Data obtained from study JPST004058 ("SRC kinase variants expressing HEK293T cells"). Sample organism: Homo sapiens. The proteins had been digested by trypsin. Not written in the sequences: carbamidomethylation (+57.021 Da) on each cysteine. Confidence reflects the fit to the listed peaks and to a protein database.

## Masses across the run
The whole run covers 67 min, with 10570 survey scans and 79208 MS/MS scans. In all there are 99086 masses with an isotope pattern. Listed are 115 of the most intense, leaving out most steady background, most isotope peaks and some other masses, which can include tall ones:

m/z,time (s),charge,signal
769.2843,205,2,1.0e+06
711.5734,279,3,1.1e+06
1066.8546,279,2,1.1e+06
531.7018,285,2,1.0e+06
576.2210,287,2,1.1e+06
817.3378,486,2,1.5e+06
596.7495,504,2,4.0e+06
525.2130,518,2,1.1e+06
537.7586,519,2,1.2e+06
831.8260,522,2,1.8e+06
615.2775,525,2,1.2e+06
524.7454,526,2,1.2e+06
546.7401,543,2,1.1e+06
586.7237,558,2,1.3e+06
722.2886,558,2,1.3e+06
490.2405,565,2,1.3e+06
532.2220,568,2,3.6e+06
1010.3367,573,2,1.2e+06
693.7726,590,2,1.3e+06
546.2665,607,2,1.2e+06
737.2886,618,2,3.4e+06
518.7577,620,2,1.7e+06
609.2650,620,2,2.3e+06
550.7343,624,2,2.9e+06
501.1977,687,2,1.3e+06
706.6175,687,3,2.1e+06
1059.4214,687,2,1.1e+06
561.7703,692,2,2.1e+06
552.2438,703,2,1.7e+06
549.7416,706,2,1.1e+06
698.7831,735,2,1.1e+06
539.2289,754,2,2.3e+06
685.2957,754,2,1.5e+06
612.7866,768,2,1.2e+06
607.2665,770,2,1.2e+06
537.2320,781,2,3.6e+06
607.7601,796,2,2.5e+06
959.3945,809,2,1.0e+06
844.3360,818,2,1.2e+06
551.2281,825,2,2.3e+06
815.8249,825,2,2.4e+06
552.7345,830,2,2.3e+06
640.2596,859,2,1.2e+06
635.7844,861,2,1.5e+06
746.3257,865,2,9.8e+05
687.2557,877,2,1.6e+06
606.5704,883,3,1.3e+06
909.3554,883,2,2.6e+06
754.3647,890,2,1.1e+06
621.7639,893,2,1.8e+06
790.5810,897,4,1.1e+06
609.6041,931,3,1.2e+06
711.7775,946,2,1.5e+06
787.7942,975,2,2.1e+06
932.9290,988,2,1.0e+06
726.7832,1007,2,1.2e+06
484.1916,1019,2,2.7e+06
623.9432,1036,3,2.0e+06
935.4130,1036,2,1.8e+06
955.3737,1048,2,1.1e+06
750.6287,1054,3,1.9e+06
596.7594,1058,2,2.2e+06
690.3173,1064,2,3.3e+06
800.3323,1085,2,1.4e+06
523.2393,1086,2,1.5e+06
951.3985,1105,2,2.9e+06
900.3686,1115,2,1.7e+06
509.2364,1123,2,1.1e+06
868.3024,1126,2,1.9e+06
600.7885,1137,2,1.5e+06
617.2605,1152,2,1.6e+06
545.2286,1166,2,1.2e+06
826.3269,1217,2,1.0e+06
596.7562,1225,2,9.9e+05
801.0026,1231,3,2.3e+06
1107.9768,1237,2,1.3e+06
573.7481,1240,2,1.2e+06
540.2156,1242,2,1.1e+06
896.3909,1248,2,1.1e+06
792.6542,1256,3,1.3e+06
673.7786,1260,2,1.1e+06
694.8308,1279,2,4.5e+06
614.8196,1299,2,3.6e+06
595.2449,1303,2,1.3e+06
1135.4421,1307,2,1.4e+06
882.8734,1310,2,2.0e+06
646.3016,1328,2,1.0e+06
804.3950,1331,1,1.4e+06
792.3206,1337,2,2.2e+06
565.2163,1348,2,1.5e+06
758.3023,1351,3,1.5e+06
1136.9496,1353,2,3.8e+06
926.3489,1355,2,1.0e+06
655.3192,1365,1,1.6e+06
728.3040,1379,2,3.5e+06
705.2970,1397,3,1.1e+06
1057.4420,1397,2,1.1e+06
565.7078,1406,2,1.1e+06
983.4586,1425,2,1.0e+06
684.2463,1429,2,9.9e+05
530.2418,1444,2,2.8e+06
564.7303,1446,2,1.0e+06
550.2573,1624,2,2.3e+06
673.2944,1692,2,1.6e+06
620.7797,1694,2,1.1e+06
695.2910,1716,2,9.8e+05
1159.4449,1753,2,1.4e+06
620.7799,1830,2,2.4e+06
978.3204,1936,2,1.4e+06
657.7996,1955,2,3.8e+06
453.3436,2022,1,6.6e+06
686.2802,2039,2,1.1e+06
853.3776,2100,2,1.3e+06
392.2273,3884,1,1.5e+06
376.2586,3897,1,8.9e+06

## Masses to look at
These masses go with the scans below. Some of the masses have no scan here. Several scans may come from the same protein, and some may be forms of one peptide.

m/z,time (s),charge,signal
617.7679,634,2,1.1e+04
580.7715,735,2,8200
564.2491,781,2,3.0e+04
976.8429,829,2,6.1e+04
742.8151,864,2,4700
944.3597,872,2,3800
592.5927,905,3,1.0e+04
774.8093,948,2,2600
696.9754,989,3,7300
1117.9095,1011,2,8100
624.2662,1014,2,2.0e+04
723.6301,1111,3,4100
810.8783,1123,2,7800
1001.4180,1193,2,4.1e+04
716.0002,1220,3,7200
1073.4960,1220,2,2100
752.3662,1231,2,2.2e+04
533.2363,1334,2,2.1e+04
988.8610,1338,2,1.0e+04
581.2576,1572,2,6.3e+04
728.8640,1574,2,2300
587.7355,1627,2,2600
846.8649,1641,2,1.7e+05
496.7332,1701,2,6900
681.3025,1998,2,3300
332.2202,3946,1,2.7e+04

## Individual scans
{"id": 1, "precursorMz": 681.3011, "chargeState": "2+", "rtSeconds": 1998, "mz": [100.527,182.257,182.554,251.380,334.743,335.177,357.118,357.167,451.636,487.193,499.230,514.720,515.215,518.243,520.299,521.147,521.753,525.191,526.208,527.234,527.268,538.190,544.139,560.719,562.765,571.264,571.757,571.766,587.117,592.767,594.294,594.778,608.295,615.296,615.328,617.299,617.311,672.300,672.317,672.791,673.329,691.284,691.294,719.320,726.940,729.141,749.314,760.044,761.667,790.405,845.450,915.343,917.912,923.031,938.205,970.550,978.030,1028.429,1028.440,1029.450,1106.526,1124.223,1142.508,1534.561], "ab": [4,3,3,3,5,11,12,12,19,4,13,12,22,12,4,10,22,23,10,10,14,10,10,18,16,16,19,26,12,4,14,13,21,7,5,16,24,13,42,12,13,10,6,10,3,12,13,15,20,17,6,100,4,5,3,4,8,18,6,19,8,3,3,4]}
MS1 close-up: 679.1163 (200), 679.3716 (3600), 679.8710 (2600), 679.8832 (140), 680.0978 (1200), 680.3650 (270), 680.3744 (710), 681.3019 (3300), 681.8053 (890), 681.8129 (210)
Candidates, best first:
- GYLLY[Phospho]GPPGCGK [firm]
From: Mitochondrial chaperone BCS1 (BCS1L, Q9Y276)
Fragment annotation: y5 = 518.243, y6 = 615.296, y7 = 672.317, y8 = 915.343, y9 = 1028.429, y9++ = 514.720, y10++ = 571.264, precursor-H2O++ = 672.300, precursor-NH3++ = 672.791

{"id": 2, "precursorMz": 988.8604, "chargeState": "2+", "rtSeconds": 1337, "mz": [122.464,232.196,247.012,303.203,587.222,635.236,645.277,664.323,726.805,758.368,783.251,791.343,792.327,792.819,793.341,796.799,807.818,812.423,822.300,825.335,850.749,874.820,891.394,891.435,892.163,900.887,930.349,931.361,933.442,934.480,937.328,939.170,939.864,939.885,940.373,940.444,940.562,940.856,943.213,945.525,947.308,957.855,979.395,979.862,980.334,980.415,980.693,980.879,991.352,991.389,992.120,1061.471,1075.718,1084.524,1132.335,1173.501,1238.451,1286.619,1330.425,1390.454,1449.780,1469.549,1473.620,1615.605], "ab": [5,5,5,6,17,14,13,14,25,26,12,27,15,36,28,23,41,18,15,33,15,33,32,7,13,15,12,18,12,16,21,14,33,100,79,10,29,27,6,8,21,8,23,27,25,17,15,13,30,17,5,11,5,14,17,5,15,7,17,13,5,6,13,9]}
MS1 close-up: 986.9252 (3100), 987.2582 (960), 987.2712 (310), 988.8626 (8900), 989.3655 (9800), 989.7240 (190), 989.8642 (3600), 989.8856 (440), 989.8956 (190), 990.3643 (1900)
Candidates, best first:
- DLTHS[Phospho]DS[Phospho]ESSLHMSDR [tentative]
- DLT[Phospho]HS[Phospho]DSESSLHMSDR [speculative]
The site of the modification is ambiguous.
From: Stromal interaction molecule 1 (STIM1, Q13586), if the peptide is right
Fragment annotation (best match): y5 = 645.277, y6 = 758.368, y9 = 1061.471, y14++ = 874.820, y15++ = 931.361, b9 = 1132.335, b8-H3PO4 = 947.308, precursor-H3PO4++ = 939.864, precursor-H2O++ = 979.862, precursor-NH3++ = 980.334

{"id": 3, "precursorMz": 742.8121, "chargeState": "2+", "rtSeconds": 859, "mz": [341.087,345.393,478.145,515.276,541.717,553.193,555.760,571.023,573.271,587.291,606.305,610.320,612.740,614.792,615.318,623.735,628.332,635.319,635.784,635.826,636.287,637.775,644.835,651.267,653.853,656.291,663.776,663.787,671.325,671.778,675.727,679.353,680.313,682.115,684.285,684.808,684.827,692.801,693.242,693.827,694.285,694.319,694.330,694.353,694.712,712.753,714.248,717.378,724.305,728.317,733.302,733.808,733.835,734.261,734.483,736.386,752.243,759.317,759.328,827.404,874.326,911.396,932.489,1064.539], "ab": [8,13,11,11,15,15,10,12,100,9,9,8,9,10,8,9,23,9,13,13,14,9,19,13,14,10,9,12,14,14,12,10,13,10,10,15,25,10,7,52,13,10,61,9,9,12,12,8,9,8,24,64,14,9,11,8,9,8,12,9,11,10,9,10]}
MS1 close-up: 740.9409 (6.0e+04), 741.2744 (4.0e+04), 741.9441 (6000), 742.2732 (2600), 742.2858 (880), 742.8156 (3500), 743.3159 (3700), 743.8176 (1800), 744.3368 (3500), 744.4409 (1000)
Candidates, best first:
- GTT[Phospho]PPRS[Phospho]PEASPK [fair]
- GTT[Phospho]PPRSPEAS[Phospho]PK [speculative]
The site of the modification is ambiguous.
From: Junctophilin-1 (JPH1, Q9HDC5)
Fragment annotation (best match): y6 = 628.332, y10++ = 573.271, y11++ = 663.776, y6-H2O = 610.320, y11-H3PO4++ = 614.792, b7-H3PO4 = 759.317, precursor-H3PO4++ = 693.827, precursor-H2O++ = 733.808, precursor-H3PO4++ isotope = 694.330

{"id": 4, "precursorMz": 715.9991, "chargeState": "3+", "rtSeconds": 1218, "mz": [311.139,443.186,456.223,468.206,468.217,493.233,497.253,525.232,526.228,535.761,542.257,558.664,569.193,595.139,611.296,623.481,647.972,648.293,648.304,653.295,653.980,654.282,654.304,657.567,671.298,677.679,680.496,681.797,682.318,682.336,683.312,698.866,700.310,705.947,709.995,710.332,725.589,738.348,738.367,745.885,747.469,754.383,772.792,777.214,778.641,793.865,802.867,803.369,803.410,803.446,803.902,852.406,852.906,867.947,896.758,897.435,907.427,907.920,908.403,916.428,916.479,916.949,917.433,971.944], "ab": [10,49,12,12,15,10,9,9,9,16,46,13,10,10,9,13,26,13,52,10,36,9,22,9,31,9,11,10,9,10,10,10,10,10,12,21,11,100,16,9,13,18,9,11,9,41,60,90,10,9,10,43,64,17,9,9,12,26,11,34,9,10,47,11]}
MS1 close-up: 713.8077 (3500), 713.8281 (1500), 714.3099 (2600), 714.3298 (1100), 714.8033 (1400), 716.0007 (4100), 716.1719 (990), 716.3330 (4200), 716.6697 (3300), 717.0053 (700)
Candidates, best first:
- DAQQVEPEGQEKPS[Phospho]PATVR [good]
From: Protein PRRC2C (PRRC2C, Q9Y520)
Fragment annotation: y6 = 710.332, y13++ = 738.348, y14++ = 802.867, y15++ = 852.406, y16++ = 916.428, y17+++ = 653.980, b4 = 443.186, b5 = 542.257, b6 = 671.298, y14-H2O++ = 793.865, y15-H3PO4++ = 803.410, y16-H2O++ = 907.427, y16-NH3++ = 907.920, y17-NH3++ = 971.944, b5-NH3 = 525.232, b6-H2O = 653.295, b6-NH3 = 654.282, precursor-H2O+++ = 709.995, y14++ isotope = 803.369, y15++ isotope = 852.906

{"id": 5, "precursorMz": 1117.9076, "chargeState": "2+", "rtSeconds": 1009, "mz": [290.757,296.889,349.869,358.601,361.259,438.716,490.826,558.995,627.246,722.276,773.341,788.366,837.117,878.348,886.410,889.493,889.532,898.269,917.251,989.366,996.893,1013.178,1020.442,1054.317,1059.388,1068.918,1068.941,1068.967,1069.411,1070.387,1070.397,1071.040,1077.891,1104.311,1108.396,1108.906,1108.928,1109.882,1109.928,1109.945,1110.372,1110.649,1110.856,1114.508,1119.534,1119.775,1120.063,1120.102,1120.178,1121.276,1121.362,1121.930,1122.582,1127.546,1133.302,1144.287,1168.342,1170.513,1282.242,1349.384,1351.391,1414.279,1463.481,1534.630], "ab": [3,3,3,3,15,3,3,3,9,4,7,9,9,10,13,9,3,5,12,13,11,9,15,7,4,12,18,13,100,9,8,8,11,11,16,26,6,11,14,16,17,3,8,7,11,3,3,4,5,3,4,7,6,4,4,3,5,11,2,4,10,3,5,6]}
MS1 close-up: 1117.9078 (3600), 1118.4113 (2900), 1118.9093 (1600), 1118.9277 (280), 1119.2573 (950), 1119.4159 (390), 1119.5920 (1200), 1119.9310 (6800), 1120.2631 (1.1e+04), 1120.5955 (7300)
Candidates, best first:
- [Gln->pyro-Glu]-QRGS[Phospho]ET[Phospho]DTDSEIHESASDK [speculative]
- [Gln->pyro-Glu]-QRGS[Phospho]ETDT[Phospho]DSEIHESASDK [speculative]
- [Gln->pyro-Glu]-QRGSET[Phospho]DT[Phospho]DSEIHESASDK [speculative]
The site of the modification is ambiguous.
From: Protein PRRC2C (PRRC2C, Q9Y520), if the peptide is right
Fragment annotation (best match): y7 = 773.341, y8 = 886.410, b7 = 917.251, b9 = 1133.302, b11 = 1349.384, precursor-H3PO4++ = 1068.918, precursor-H2O++ = 1108.906

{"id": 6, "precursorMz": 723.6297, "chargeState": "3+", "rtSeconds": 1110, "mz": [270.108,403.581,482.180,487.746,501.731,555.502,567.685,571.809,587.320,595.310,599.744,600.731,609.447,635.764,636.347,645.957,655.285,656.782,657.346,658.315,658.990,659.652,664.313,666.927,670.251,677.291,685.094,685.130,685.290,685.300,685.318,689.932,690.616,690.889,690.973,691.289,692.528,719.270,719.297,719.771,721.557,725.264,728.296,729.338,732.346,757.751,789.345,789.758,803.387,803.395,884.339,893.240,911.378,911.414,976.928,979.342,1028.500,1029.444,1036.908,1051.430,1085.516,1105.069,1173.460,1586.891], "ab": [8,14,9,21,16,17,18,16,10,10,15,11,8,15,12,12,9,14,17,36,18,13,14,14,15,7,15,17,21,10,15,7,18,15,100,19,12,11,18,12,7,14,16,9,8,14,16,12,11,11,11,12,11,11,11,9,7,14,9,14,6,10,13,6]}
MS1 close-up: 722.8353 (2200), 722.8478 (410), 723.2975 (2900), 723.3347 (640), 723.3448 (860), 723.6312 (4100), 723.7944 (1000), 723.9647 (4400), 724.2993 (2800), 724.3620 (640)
Candidates, best first:
- TGSRPS[Phospho]S[Phospho]HGGGGPAAAEEEVR [tentative]
- TGS[Phospho]RPSS[Phospho]HGGGGPAAAEEEVR [speculative]
- TGS[Phospho]RPS[Phospho]SHGGGGPAAAEEEVR [speculative]
- T[Phospho]GSRPSS[Phospho]HGGGGPAAAEEEVR [speculative]
The site of the modification is ambiguous.
From: Diacylglycerol O-acyltransferase 1 (DGAT1, O75907), if the peptide is right
Fragment annotation (best match): y6 = 732.346, y7 = 803.387, y10 = 1028.500, y11 = 1085.516, y17++ = 884.339, b15++ = 719.270, precursor-H3PO4+++ = 690.973, b15++ isotope = 719.771

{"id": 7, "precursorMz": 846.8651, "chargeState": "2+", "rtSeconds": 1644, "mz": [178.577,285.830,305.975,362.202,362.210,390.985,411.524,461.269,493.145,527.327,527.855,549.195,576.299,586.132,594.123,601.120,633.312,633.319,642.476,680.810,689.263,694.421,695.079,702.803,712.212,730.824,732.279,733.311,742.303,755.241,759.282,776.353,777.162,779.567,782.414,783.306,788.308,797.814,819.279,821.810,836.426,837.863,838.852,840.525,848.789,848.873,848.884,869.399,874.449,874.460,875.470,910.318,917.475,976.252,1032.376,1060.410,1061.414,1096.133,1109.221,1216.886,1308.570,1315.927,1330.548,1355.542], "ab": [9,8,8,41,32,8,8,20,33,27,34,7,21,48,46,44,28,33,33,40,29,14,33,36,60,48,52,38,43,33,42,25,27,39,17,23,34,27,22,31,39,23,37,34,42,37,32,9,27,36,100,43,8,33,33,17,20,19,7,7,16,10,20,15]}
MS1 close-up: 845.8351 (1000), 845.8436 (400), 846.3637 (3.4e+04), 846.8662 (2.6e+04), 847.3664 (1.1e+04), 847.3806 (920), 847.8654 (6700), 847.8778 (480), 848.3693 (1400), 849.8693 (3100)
Candidates, best first:
- SGDSEVY[Phospho]QLGDVSQK selected as M+1 [speculative]
- SGDS[Phospho]EVYQLGDVSQK selected as M+1 [speculative]
- S[Phospho]GDSEVYQLGDVSQK selected as M+1 [speculative]
The site of the modification is ambiguous.
From: Single-stranded DNA-binding protein, mitochondrial (SSBP1, Q04837), if the peptide is right
Fragment annotation (best match): y3 = 362.202, y4 = 461.269, y5 = 576.299, y6 = 633.319, y8 = 874.460, y8 isotope = 875.470

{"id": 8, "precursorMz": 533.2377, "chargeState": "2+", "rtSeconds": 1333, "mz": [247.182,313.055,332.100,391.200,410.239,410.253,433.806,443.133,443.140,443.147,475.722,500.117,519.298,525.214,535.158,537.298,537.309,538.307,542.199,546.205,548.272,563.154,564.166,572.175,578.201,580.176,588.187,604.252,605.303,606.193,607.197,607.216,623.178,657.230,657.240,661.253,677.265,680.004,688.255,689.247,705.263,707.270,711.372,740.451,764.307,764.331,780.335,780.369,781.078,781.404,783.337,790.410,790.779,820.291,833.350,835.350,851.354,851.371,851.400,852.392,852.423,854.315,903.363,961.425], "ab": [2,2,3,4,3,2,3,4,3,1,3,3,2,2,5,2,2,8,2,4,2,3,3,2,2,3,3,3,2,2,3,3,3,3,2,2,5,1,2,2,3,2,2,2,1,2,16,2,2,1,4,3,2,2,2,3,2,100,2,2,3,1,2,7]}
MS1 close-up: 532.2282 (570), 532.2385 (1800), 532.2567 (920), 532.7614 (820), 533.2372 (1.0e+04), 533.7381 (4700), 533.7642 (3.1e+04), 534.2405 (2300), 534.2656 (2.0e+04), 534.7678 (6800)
Candidates, best first:
- DVAY[Phospho]QYVK [firm]
From: Single-stranded DNA-binding protein, mitochondrial (SSBP1, Q04837)
Fragment annotation: y4 = 537.298, y5 = 780.335, y6 = 851.371, y7++ = 475.722, b5 = 657.230, b6 = 820.291, int QYV = 391.200, int AY[Phospho]Q = 443.133, int Y[Phospho]QY = 535.158, int VAY[Phospho]Q = 542.199, int AY[Phospho]QY = 606.193

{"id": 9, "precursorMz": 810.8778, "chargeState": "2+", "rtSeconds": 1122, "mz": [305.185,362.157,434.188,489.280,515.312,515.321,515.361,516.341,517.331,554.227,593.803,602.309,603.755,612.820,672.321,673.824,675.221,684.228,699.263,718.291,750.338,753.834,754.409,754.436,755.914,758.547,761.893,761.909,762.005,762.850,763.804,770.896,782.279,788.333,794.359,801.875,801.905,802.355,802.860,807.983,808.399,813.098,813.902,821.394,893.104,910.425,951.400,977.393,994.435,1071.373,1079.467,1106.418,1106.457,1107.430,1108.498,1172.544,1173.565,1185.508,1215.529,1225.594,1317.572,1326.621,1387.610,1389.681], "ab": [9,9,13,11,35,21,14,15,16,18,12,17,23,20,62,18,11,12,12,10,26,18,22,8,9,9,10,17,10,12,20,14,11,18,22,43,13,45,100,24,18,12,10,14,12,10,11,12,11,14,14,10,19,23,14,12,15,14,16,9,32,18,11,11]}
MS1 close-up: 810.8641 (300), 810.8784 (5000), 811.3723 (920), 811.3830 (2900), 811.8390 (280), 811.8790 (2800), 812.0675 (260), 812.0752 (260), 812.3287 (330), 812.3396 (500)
Candidates, best first:
- NYTAY[Phospho]RQEPIASK [good]
From: Denticleless protein homolog (DTL, Q9NZJ0)
Fragment annotation: y3 = 305.185, y5 = 515.321, y11++ = 672.321, b7 = 977.393, b8 = 1106.418, b11 = 1387.610, y7-H2O = 754.409, y11-NH3 = 1326.621, b5-H2O = 675.221, precursor-H3PO4++ = 761.893, precursor-H2O++ = 801.875, precursor-NH3++ = 802.355

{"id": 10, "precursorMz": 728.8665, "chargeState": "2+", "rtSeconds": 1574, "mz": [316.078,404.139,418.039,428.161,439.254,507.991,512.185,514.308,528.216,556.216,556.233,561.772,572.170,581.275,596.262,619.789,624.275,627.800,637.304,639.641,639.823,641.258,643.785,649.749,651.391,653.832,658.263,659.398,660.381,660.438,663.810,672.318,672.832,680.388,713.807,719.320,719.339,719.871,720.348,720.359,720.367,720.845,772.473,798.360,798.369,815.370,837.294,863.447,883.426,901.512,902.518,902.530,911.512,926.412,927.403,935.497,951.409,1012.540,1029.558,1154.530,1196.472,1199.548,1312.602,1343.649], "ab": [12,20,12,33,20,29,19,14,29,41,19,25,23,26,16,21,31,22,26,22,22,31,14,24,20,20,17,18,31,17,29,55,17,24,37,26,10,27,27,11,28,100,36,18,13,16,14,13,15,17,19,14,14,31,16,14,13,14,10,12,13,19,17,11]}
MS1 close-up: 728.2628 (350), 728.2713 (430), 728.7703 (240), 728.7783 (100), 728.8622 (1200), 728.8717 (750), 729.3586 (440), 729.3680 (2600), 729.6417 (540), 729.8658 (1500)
Candidates, best first:
- LAY[Phospho]QELQIDRK [firm]
From: ADP-ribosylation factor GTPase-activating protein 2 (ARFGAP2, Q8N6H7)
Fragment annotation: y5 = 659.398, y6 = 772.473, y7 = 901.512, y8 = 1029.558, y10 = 1343.649, y10++ = 672.318, b3 = 428.161, b4 = 556.216, b6 = 798.360, b7 = 926.412, b9 = 1154.530, y4-NH3 = 514.308, y8-NH3 = 1012.540, y9-H2O++ = 627.800, y10-NH3++ = 663.810, precursor-H2O++ = 719.871, precursor-NH3++ = 720.348, precursor-H2O++ isotope = 720.367, y7 isotope = 902.518

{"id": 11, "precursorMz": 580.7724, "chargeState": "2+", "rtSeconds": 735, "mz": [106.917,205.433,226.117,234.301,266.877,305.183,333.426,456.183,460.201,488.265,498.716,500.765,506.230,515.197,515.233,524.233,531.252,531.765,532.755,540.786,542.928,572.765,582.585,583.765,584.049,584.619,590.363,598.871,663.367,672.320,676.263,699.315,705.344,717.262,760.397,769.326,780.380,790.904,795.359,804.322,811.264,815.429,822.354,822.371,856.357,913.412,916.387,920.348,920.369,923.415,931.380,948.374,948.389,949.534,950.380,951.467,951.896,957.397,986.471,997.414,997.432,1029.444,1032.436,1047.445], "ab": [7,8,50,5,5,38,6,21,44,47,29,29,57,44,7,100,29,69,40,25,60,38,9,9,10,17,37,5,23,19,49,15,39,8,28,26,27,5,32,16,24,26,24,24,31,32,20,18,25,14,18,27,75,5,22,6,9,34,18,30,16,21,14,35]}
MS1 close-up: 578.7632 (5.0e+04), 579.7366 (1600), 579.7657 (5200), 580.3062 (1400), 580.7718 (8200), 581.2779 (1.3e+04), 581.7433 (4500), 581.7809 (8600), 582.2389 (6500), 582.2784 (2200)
Candidates, best first:
- LVY[Phospho]DRETGK [good]
From: Cleavage stimulation factor subunit 2 (CSTF2, P33240) (or a close relative)
Fragment annotation: y3 = 305.183, y6 = 705.344, y7 = 948.389, y8 = 1047.445, y8++ = 524.233, b3 = 456.183, b6 = 856.357, b7 = 957.397, y8-H2O = 1029.444, y8-H2O++ = 515.233, b8-NH3 = 997.414, b8-H2O++ = 498.716

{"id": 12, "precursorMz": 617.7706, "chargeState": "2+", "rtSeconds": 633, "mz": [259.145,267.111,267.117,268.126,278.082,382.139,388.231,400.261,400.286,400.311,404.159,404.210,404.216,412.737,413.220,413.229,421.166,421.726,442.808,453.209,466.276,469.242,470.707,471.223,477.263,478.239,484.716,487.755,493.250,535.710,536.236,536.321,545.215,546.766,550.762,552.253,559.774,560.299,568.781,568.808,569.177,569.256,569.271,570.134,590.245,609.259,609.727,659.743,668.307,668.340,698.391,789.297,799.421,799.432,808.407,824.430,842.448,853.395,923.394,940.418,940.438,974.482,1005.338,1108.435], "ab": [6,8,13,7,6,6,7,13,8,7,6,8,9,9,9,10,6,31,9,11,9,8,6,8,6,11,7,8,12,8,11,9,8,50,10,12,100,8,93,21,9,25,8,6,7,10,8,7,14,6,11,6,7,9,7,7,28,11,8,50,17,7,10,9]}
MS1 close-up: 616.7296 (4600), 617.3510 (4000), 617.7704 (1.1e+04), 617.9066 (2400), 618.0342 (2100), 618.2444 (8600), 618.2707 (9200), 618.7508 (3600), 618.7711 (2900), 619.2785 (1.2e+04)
Candidates, best first:
- YMSGQTS[Phospho]PRK [good]
From: Rab5 GDP/GTP exchange factor (RABGEF1, Q9UJ41)
Fragment annotation: y3 = 400.261, y5 = 668.307, y7 = 853.395, y8 = 940.418, y8++ = 470.707, y9++ = 536.236, b3 = 382.139, y6-H3PO4 = 698.391, y8-H3PO4 = 842.448, y8-NH3 = 923.394, y8-H3PO4++ = 421.726, b9-H2O++ = 535.710, a2 = 267.117, precursor-H3PO4++ = 568.781, precursor-NH3++ = 609.259, int MSGQ = 404.159

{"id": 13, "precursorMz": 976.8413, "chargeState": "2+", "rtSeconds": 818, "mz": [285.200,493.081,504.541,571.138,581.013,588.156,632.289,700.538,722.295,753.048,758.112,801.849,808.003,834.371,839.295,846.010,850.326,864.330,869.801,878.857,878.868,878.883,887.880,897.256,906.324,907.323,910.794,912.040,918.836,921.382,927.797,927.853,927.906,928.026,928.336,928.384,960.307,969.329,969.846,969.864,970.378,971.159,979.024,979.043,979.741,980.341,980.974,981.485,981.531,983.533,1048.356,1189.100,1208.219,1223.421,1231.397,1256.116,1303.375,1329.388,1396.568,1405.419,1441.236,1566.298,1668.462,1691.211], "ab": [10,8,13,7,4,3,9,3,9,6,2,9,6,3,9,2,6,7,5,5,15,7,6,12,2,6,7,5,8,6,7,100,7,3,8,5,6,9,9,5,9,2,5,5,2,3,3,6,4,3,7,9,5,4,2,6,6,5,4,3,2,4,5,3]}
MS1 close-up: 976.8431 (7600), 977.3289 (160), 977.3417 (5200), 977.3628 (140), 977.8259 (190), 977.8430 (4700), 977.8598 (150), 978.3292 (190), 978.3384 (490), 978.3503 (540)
Candidates, best first: no peptide assigned

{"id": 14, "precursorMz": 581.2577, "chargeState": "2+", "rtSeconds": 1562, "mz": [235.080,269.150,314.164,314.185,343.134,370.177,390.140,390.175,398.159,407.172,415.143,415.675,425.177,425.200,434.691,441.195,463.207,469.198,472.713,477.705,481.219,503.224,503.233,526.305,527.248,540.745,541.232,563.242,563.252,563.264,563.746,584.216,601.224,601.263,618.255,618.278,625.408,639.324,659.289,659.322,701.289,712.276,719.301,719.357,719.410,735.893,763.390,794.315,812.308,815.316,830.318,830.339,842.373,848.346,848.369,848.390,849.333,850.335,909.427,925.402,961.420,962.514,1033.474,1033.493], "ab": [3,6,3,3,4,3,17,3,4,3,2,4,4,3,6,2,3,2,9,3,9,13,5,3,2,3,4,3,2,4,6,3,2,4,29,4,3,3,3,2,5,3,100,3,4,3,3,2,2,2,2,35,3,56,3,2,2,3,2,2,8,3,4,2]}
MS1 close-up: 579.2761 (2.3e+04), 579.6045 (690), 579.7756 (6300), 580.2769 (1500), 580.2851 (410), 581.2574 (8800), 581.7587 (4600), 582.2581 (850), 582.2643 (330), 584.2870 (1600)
Candidates, best first:
- EALETDLY[Phospho]K [firm]
From: DNA repair protein XRCC4 (XRCC4, Q13426)
Fragment annotation: y2 = 390.140, y3 = 503.224, y4 = 618.255, y5 = 719.301, y6 = 848.346, y7 = 961.420, y7++ = 481.219, b6 = 659.289, y4-NH3 = 601.224, y5-H2O = 701.289, y6-H2O = 830.339, y6-H2O++ = 415.675, b4-H2O = 425.200

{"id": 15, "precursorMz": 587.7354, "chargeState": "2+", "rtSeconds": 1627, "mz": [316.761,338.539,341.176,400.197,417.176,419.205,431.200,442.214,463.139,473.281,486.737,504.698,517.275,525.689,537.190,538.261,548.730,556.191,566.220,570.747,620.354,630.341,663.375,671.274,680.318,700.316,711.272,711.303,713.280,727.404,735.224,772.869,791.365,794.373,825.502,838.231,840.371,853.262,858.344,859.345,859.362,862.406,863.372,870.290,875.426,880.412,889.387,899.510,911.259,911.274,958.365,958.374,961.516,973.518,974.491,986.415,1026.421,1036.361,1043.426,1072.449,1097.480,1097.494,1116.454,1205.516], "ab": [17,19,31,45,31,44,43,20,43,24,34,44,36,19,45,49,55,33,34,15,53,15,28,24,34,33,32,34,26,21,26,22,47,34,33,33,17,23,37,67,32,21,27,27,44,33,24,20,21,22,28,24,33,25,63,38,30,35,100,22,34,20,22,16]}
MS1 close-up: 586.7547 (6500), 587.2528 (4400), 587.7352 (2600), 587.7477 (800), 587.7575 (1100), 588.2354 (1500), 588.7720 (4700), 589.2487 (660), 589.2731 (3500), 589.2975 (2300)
Candidates, best first:
- MGQFYY[Phospho]SAK [tentative]
- MGQFY[Phospho]YSAK [tentative]
The site of the modification is ambiguous.
From: Intraflagellar transport protein 56 (IFT56, A0AVF1)
Fragment annotation (best match): y5 = 711.272, y6 = 858.344, y8 = 1043.426, b6 = 870.290, b6-NH3 = 853.262

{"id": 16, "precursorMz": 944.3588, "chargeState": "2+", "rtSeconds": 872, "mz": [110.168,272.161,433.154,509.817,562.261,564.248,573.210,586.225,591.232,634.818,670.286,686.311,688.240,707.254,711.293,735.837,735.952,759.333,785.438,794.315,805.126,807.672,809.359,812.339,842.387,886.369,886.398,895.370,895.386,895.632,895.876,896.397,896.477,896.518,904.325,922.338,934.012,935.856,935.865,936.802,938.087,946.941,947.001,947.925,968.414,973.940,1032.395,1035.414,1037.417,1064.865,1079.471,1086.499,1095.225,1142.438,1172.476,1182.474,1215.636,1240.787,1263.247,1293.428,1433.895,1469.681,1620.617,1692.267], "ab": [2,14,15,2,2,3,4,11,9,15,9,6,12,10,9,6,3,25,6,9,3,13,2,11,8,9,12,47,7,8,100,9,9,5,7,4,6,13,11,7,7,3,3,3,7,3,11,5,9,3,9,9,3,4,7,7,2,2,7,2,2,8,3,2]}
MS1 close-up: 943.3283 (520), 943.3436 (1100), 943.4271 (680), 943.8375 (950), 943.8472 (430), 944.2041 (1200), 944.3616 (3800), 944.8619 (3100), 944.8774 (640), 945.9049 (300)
Candidates, best first:
- GSETDTDSEIHESAS[Phospho]DK [tentative]
- GSETDTDSEIHES[Phospho]ASDK [tentative]
The site of the modification is ambiguous.
From: Protein PRRC2C (PRRC2C, Q9Y520)
Fragment annotation (best match): y10 = 1182.474, b6 = 591.232, b9 = 922.338, b10 = 1035.414, b11 = 1172.476, b6-H2O = 573.210, b7-H2O = 688.240, b9-H2O = 904.325, precursor-H3PO4++ = 895.370, precursor-NH3++ = 935.856, precursor-H3PO4++ isotope = 895.876

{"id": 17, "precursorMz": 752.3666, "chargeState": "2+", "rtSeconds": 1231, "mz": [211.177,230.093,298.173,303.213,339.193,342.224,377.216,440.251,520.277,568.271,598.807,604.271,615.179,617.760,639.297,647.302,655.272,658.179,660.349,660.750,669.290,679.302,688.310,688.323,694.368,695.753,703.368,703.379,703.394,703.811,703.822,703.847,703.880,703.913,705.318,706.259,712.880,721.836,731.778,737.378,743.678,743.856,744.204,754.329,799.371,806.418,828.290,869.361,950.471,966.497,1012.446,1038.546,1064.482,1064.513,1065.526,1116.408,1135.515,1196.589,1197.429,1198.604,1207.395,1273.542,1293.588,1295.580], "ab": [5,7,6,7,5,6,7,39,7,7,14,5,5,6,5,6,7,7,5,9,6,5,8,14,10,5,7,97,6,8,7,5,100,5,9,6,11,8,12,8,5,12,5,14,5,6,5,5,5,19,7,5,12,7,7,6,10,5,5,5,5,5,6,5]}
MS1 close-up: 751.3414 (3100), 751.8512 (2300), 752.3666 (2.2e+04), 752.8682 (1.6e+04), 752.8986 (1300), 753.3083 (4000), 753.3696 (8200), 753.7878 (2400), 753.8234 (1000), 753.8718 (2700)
Candidates, best first:
- LDPNPEYWEGKR [tentative]
From: Intraflagellar transport protein 56 (IFT56, A0AVF1), if the peptide is right
Fragment annotation: y2 = 303.213, y8 = 1064.513, y3-H2O = 342.224, a3 = 298.173, precursor-NH3++ = 743.856, y8 isotope = 1065.526

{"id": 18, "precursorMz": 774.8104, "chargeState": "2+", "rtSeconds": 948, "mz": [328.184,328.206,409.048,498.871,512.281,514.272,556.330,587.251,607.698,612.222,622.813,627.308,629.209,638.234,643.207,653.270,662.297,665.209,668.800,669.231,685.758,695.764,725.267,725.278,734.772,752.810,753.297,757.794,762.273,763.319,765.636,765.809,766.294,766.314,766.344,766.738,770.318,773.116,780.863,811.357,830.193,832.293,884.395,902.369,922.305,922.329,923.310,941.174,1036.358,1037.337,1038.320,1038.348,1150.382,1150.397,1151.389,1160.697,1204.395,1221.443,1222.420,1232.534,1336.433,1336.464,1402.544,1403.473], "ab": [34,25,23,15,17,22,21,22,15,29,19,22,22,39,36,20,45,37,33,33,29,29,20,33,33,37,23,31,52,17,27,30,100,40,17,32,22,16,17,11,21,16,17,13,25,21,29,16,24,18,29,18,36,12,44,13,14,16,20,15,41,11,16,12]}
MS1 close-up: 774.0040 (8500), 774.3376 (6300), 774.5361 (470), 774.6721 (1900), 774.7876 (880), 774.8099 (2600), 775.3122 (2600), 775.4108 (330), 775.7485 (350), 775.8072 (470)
Candidates, best first:
- VLDANNCDY[Phospho]EQK [firm]
From: Serine/threonine-protein kinase MARK1 (MARK1, Q9P0L2)
Fragment annotation: y5 = 762.273, y6 = 922.305, y7 = 1036.358, y8 = 1150.382, y9 = 1221.443, y10 = 1336.464, y11++ = 725.267, b3 = 328.184, b6 = 627.308, b8 = 902.369, y9-NH3 = 1204.395, b7-NH3 = 770.318, precursor-H2O++ = 765.809, precursor-NH3++ = 766.294, precursor-H2O++ isotope = 766.314, y6 isotope = 923.310, y8 isotope = 1151.389

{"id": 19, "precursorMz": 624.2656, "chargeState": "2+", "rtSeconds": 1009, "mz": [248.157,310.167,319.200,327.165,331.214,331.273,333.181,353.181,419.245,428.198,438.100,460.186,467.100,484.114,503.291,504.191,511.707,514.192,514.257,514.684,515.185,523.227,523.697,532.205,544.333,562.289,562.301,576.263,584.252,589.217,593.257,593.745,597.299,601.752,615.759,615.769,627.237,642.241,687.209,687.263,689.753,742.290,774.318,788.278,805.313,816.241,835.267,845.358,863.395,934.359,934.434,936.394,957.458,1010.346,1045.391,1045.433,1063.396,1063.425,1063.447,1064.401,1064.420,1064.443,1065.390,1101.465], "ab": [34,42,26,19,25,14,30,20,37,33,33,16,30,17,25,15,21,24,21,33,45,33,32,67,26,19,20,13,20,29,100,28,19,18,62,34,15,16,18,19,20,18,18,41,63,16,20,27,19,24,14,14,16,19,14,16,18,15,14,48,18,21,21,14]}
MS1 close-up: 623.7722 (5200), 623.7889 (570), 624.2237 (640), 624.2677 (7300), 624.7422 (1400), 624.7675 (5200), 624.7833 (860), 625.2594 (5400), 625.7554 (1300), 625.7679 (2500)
Candidates, best first:
- ALEEY[Phospho]ENATK [firm]
From: Intraflagellar transport protein 56 (IFT56, A0AVF1)
Fragment annotation: y2 = 248.157, y3 = 319.200, y5 = 562.289, y6 = 805.313, y7 = 934.359, y8 = 1063.396, y8++ = 532.205, y6-NH3 = 788.278, y8-H2O = 1045.391, y8-NH3++ = 523.697, precursor-NH3++ = 615.759

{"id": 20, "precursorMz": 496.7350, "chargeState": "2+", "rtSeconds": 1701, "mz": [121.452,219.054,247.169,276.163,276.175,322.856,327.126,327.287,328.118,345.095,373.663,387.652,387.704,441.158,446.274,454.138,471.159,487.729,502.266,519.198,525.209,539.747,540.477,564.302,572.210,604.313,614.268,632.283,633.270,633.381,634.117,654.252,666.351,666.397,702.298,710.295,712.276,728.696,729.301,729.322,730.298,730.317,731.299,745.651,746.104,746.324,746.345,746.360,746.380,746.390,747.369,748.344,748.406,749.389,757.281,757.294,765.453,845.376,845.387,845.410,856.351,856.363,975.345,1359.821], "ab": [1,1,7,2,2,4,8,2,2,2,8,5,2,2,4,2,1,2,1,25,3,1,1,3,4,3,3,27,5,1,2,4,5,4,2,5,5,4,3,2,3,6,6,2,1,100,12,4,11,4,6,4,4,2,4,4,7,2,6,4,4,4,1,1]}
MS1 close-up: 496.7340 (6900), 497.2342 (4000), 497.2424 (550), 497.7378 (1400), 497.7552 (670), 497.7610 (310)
Candidates, best first:
- FVNLY[Phospho]TR [firm]
From: Activating signal cointegrator 1 (TRIP4, Q15650)
Fragment annotation: y2 = 276.163, y3 = 519.198, y4 = 632.283, y5 = 746.324, y5++ = 373.663, y6 = 845.387, y4-H2O = 614.268, y5-NH3 = 729.301, precursor-H2O++ = 487.729, int NLY[Phospho]T = 572.210

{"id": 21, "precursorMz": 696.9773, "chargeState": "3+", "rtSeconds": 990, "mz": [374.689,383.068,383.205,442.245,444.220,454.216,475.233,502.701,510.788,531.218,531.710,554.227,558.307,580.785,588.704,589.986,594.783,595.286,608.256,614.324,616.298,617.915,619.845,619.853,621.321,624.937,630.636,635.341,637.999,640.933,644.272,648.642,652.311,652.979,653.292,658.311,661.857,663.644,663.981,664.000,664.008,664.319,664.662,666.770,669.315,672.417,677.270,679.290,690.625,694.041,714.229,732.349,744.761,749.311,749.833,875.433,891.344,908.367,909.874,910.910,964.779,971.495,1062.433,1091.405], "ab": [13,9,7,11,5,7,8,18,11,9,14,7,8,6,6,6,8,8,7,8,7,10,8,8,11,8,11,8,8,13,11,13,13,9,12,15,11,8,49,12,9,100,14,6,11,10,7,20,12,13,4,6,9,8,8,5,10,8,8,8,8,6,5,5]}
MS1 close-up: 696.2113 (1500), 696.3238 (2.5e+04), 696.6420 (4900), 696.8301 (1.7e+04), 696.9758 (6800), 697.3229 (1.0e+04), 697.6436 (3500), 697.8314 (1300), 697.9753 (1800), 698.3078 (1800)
Candidates, best first:
- TGSRPSS[Phospho]HGGGGPAAAEEEVR [speculative]
- TGSRPS[Phospho]SHGGGGPAAAEEEVR [speculative]
- TGS[Phospho]RPSSHGGGGPAAAEEEVR [speculative]
- T[Phospho]GSRPSSHGGGGPAAAEEEVR [speculative]
The site of the modification is ambiguous.
From: Diacylglycerol O-acyltransferase 1 (DGAT1, O75907)
Fragment annotation (best match): y6 = 732.349, y9 = 971.495, b10++ = 502.701, b11++ = 531.218, b13++ = 608.256, b15++ = 679.290, b19++ = 908.367, b14-H3PO4++ = 594.783, precursor-H3PO4+++ = 664.319, b14-H3PO4++ isotope = 595.286

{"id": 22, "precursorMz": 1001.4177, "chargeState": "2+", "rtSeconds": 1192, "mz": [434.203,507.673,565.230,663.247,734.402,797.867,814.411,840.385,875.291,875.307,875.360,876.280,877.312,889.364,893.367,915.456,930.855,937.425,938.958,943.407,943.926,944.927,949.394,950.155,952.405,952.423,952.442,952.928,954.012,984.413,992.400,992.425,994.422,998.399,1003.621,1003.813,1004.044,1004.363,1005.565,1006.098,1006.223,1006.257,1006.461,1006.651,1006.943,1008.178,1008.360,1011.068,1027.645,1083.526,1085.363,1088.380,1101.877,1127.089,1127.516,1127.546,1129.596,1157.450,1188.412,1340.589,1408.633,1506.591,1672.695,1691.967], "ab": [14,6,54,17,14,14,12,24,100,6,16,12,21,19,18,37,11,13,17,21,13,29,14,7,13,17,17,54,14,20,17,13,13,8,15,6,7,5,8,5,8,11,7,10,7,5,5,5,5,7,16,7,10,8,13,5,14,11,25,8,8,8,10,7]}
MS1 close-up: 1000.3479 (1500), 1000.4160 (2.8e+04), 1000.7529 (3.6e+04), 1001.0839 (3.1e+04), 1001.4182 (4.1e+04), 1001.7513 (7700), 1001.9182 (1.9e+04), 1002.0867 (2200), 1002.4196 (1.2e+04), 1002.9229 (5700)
Candidates, best first:
- SHSPSS[Phospho]PDPDTPSPVGDSR [tentative]
- SHSPS[Phospho]SPDPDTPSPVGDSR [speculative]
- SHS[Phospho]PSSPDPDTPSPVGDSR [speculative]
The site of the modification is ambiguous.
From: Stromal interaction molecule 1 (STIM1, Q13586)
Fragment annotation (best match): y4 = 434.203, y8 = 814.411, y9 = 915.456, y11 = 1127.546, y14 = 1506.591, y17++ = 889.364, b8 = 875.291, b11 = 1188.412, y14-H3PO4 = 1408.633, y16-H2O = 1672.695, y17-H3PO4++ = 840.385, y18-NH3++ = 949.394, b6-H3PO4 = 565.230, precursor-H3PO4++ = 952.423, precursor-H2O++ = 992.400

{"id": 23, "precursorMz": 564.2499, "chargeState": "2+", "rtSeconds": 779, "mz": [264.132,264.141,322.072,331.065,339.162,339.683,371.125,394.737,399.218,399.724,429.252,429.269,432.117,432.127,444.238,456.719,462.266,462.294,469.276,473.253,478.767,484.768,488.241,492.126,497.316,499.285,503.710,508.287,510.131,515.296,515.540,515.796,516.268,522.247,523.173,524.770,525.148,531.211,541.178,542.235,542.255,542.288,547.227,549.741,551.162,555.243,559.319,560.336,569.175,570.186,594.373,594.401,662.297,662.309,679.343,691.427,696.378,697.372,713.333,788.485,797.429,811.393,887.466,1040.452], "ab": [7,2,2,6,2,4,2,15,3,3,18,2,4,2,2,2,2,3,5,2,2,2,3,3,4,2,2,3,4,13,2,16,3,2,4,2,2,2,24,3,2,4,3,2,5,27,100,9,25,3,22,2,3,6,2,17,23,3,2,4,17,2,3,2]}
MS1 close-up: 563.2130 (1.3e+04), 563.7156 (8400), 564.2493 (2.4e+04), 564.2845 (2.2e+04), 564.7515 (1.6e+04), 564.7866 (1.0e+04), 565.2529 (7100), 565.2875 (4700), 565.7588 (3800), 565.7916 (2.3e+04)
Candidates, best first:
- SY[Phospho]THPSSLR [firm]
From: Zinc finger protein ZIC 5 (ZIC5, Q96T25) (or a close relative)
Fragment annotation: y4 = 462.266, y5 = 559.319, y6 = 696.378, y7 = 797.429, y7++ = 399.218, y8 = 1040.452, b2 = 331.065, b3 = 432.117, b4 = 569.175, y5-NH3 = 542.288, y6-NH3 = 679.343, y6-H2O++ = 339.683, b4-H2O = 551.162, a4 = 541.178, precursor-H2O++ = 555.243

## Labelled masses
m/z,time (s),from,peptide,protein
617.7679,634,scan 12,YMSGQTS[Phospho]PRK,RABGEF1
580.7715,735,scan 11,LVY[Phospho]DRETGK,CSTF2 (or a close relative)
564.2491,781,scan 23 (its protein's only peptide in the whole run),SY[Phospho]THPSSLR,ZIC5 (or a close relative) (rests on one peptide)
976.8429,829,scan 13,no label,-
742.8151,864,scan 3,GTT[Phospho]PPRS[Phospho]PEASPK (site uncertain),JPH1
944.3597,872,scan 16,GSETDTDSEIHESAS[Phospho]DK (site uncertain),PRRC2C
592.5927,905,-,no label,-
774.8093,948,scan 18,VLDANNCDY[Phospho]EQK,MARK1
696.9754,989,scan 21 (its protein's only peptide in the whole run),TGSRPSS[Phospho]HGGGGPAAAEEEVR (site uncertain),DGAT1 (rests on one peptide)
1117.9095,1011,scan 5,[Gln->pyro-Glu]-QRGS[Phospho]ET[Phospho]DTDSEIHESASDK (only a guess),"PRRC2C, if the peptide is right"
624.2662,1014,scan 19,ALEEY[Phospho]ENATK,IFT56
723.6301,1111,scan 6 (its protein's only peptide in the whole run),TGSRPS[Phospho]S[Phospho]HGGGGPAAAEEEVR (only a guess),"DGAT1, if the peptide is right (rests on one peptide)"
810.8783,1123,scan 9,NYTAY[Phospho]RQEPIASK,DTL
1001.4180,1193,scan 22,SHSPSS[Phospho]PDPDTPSPVGDSR (site uncertain),STIM1
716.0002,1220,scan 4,DAQQVEPEGQEKPS[Phospho]PATVR,PRRC2C
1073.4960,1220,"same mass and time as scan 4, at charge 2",DAQQVEPEGQEKPS[Phospho]PATVR,PRRC2C
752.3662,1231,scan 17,LDPNPEYWEGKR (only a guess),"IFT56, if the peptide is right"
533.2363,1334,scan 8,DVAY[Phospho]QYVK,SSBP1
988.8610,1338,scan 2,DLTHS[Phospho]DS[Phospho]ESSLHMSDR (uncertain),"STIM1, if the peptide is right"
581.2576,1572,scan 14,EALETDLY[Phospho]K,XRCC4
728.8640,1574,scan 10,LAY[Phospho]QELQIDRK,ARFGAP2
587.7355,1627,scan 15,MGQFYY[Phospho]SAK (site uncertain),IFT56
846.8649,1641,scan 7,SGDSEVY[Phospho]QLGDVSQK selected as M+1 (only a guess),"SSBP1, if the peptide is right"
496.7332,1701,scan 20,FVNLY[Phospho]TR,TRIP4
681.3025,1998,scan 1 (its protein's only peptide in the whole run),GYLLY[Phospho]GPPGCGK,BCS1L (rests on one peptide)
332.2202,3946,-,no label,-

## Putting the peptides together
- Scans 4 and 16: 2 peptides of Protein PRRC2C (PRRC2C, Q9Y520). These scans cover residues 1262-1278 and 2130-2148 of its 2896 residues. Scan 5 may belong here too.
- Scans 15 and 19: 2 peptides of Intraflagellar transport protein 56 (IFT56, A0AVF1). These scans cover residues 76-85 and 474-482 of its 554 residues. Scan 17 may belong here too.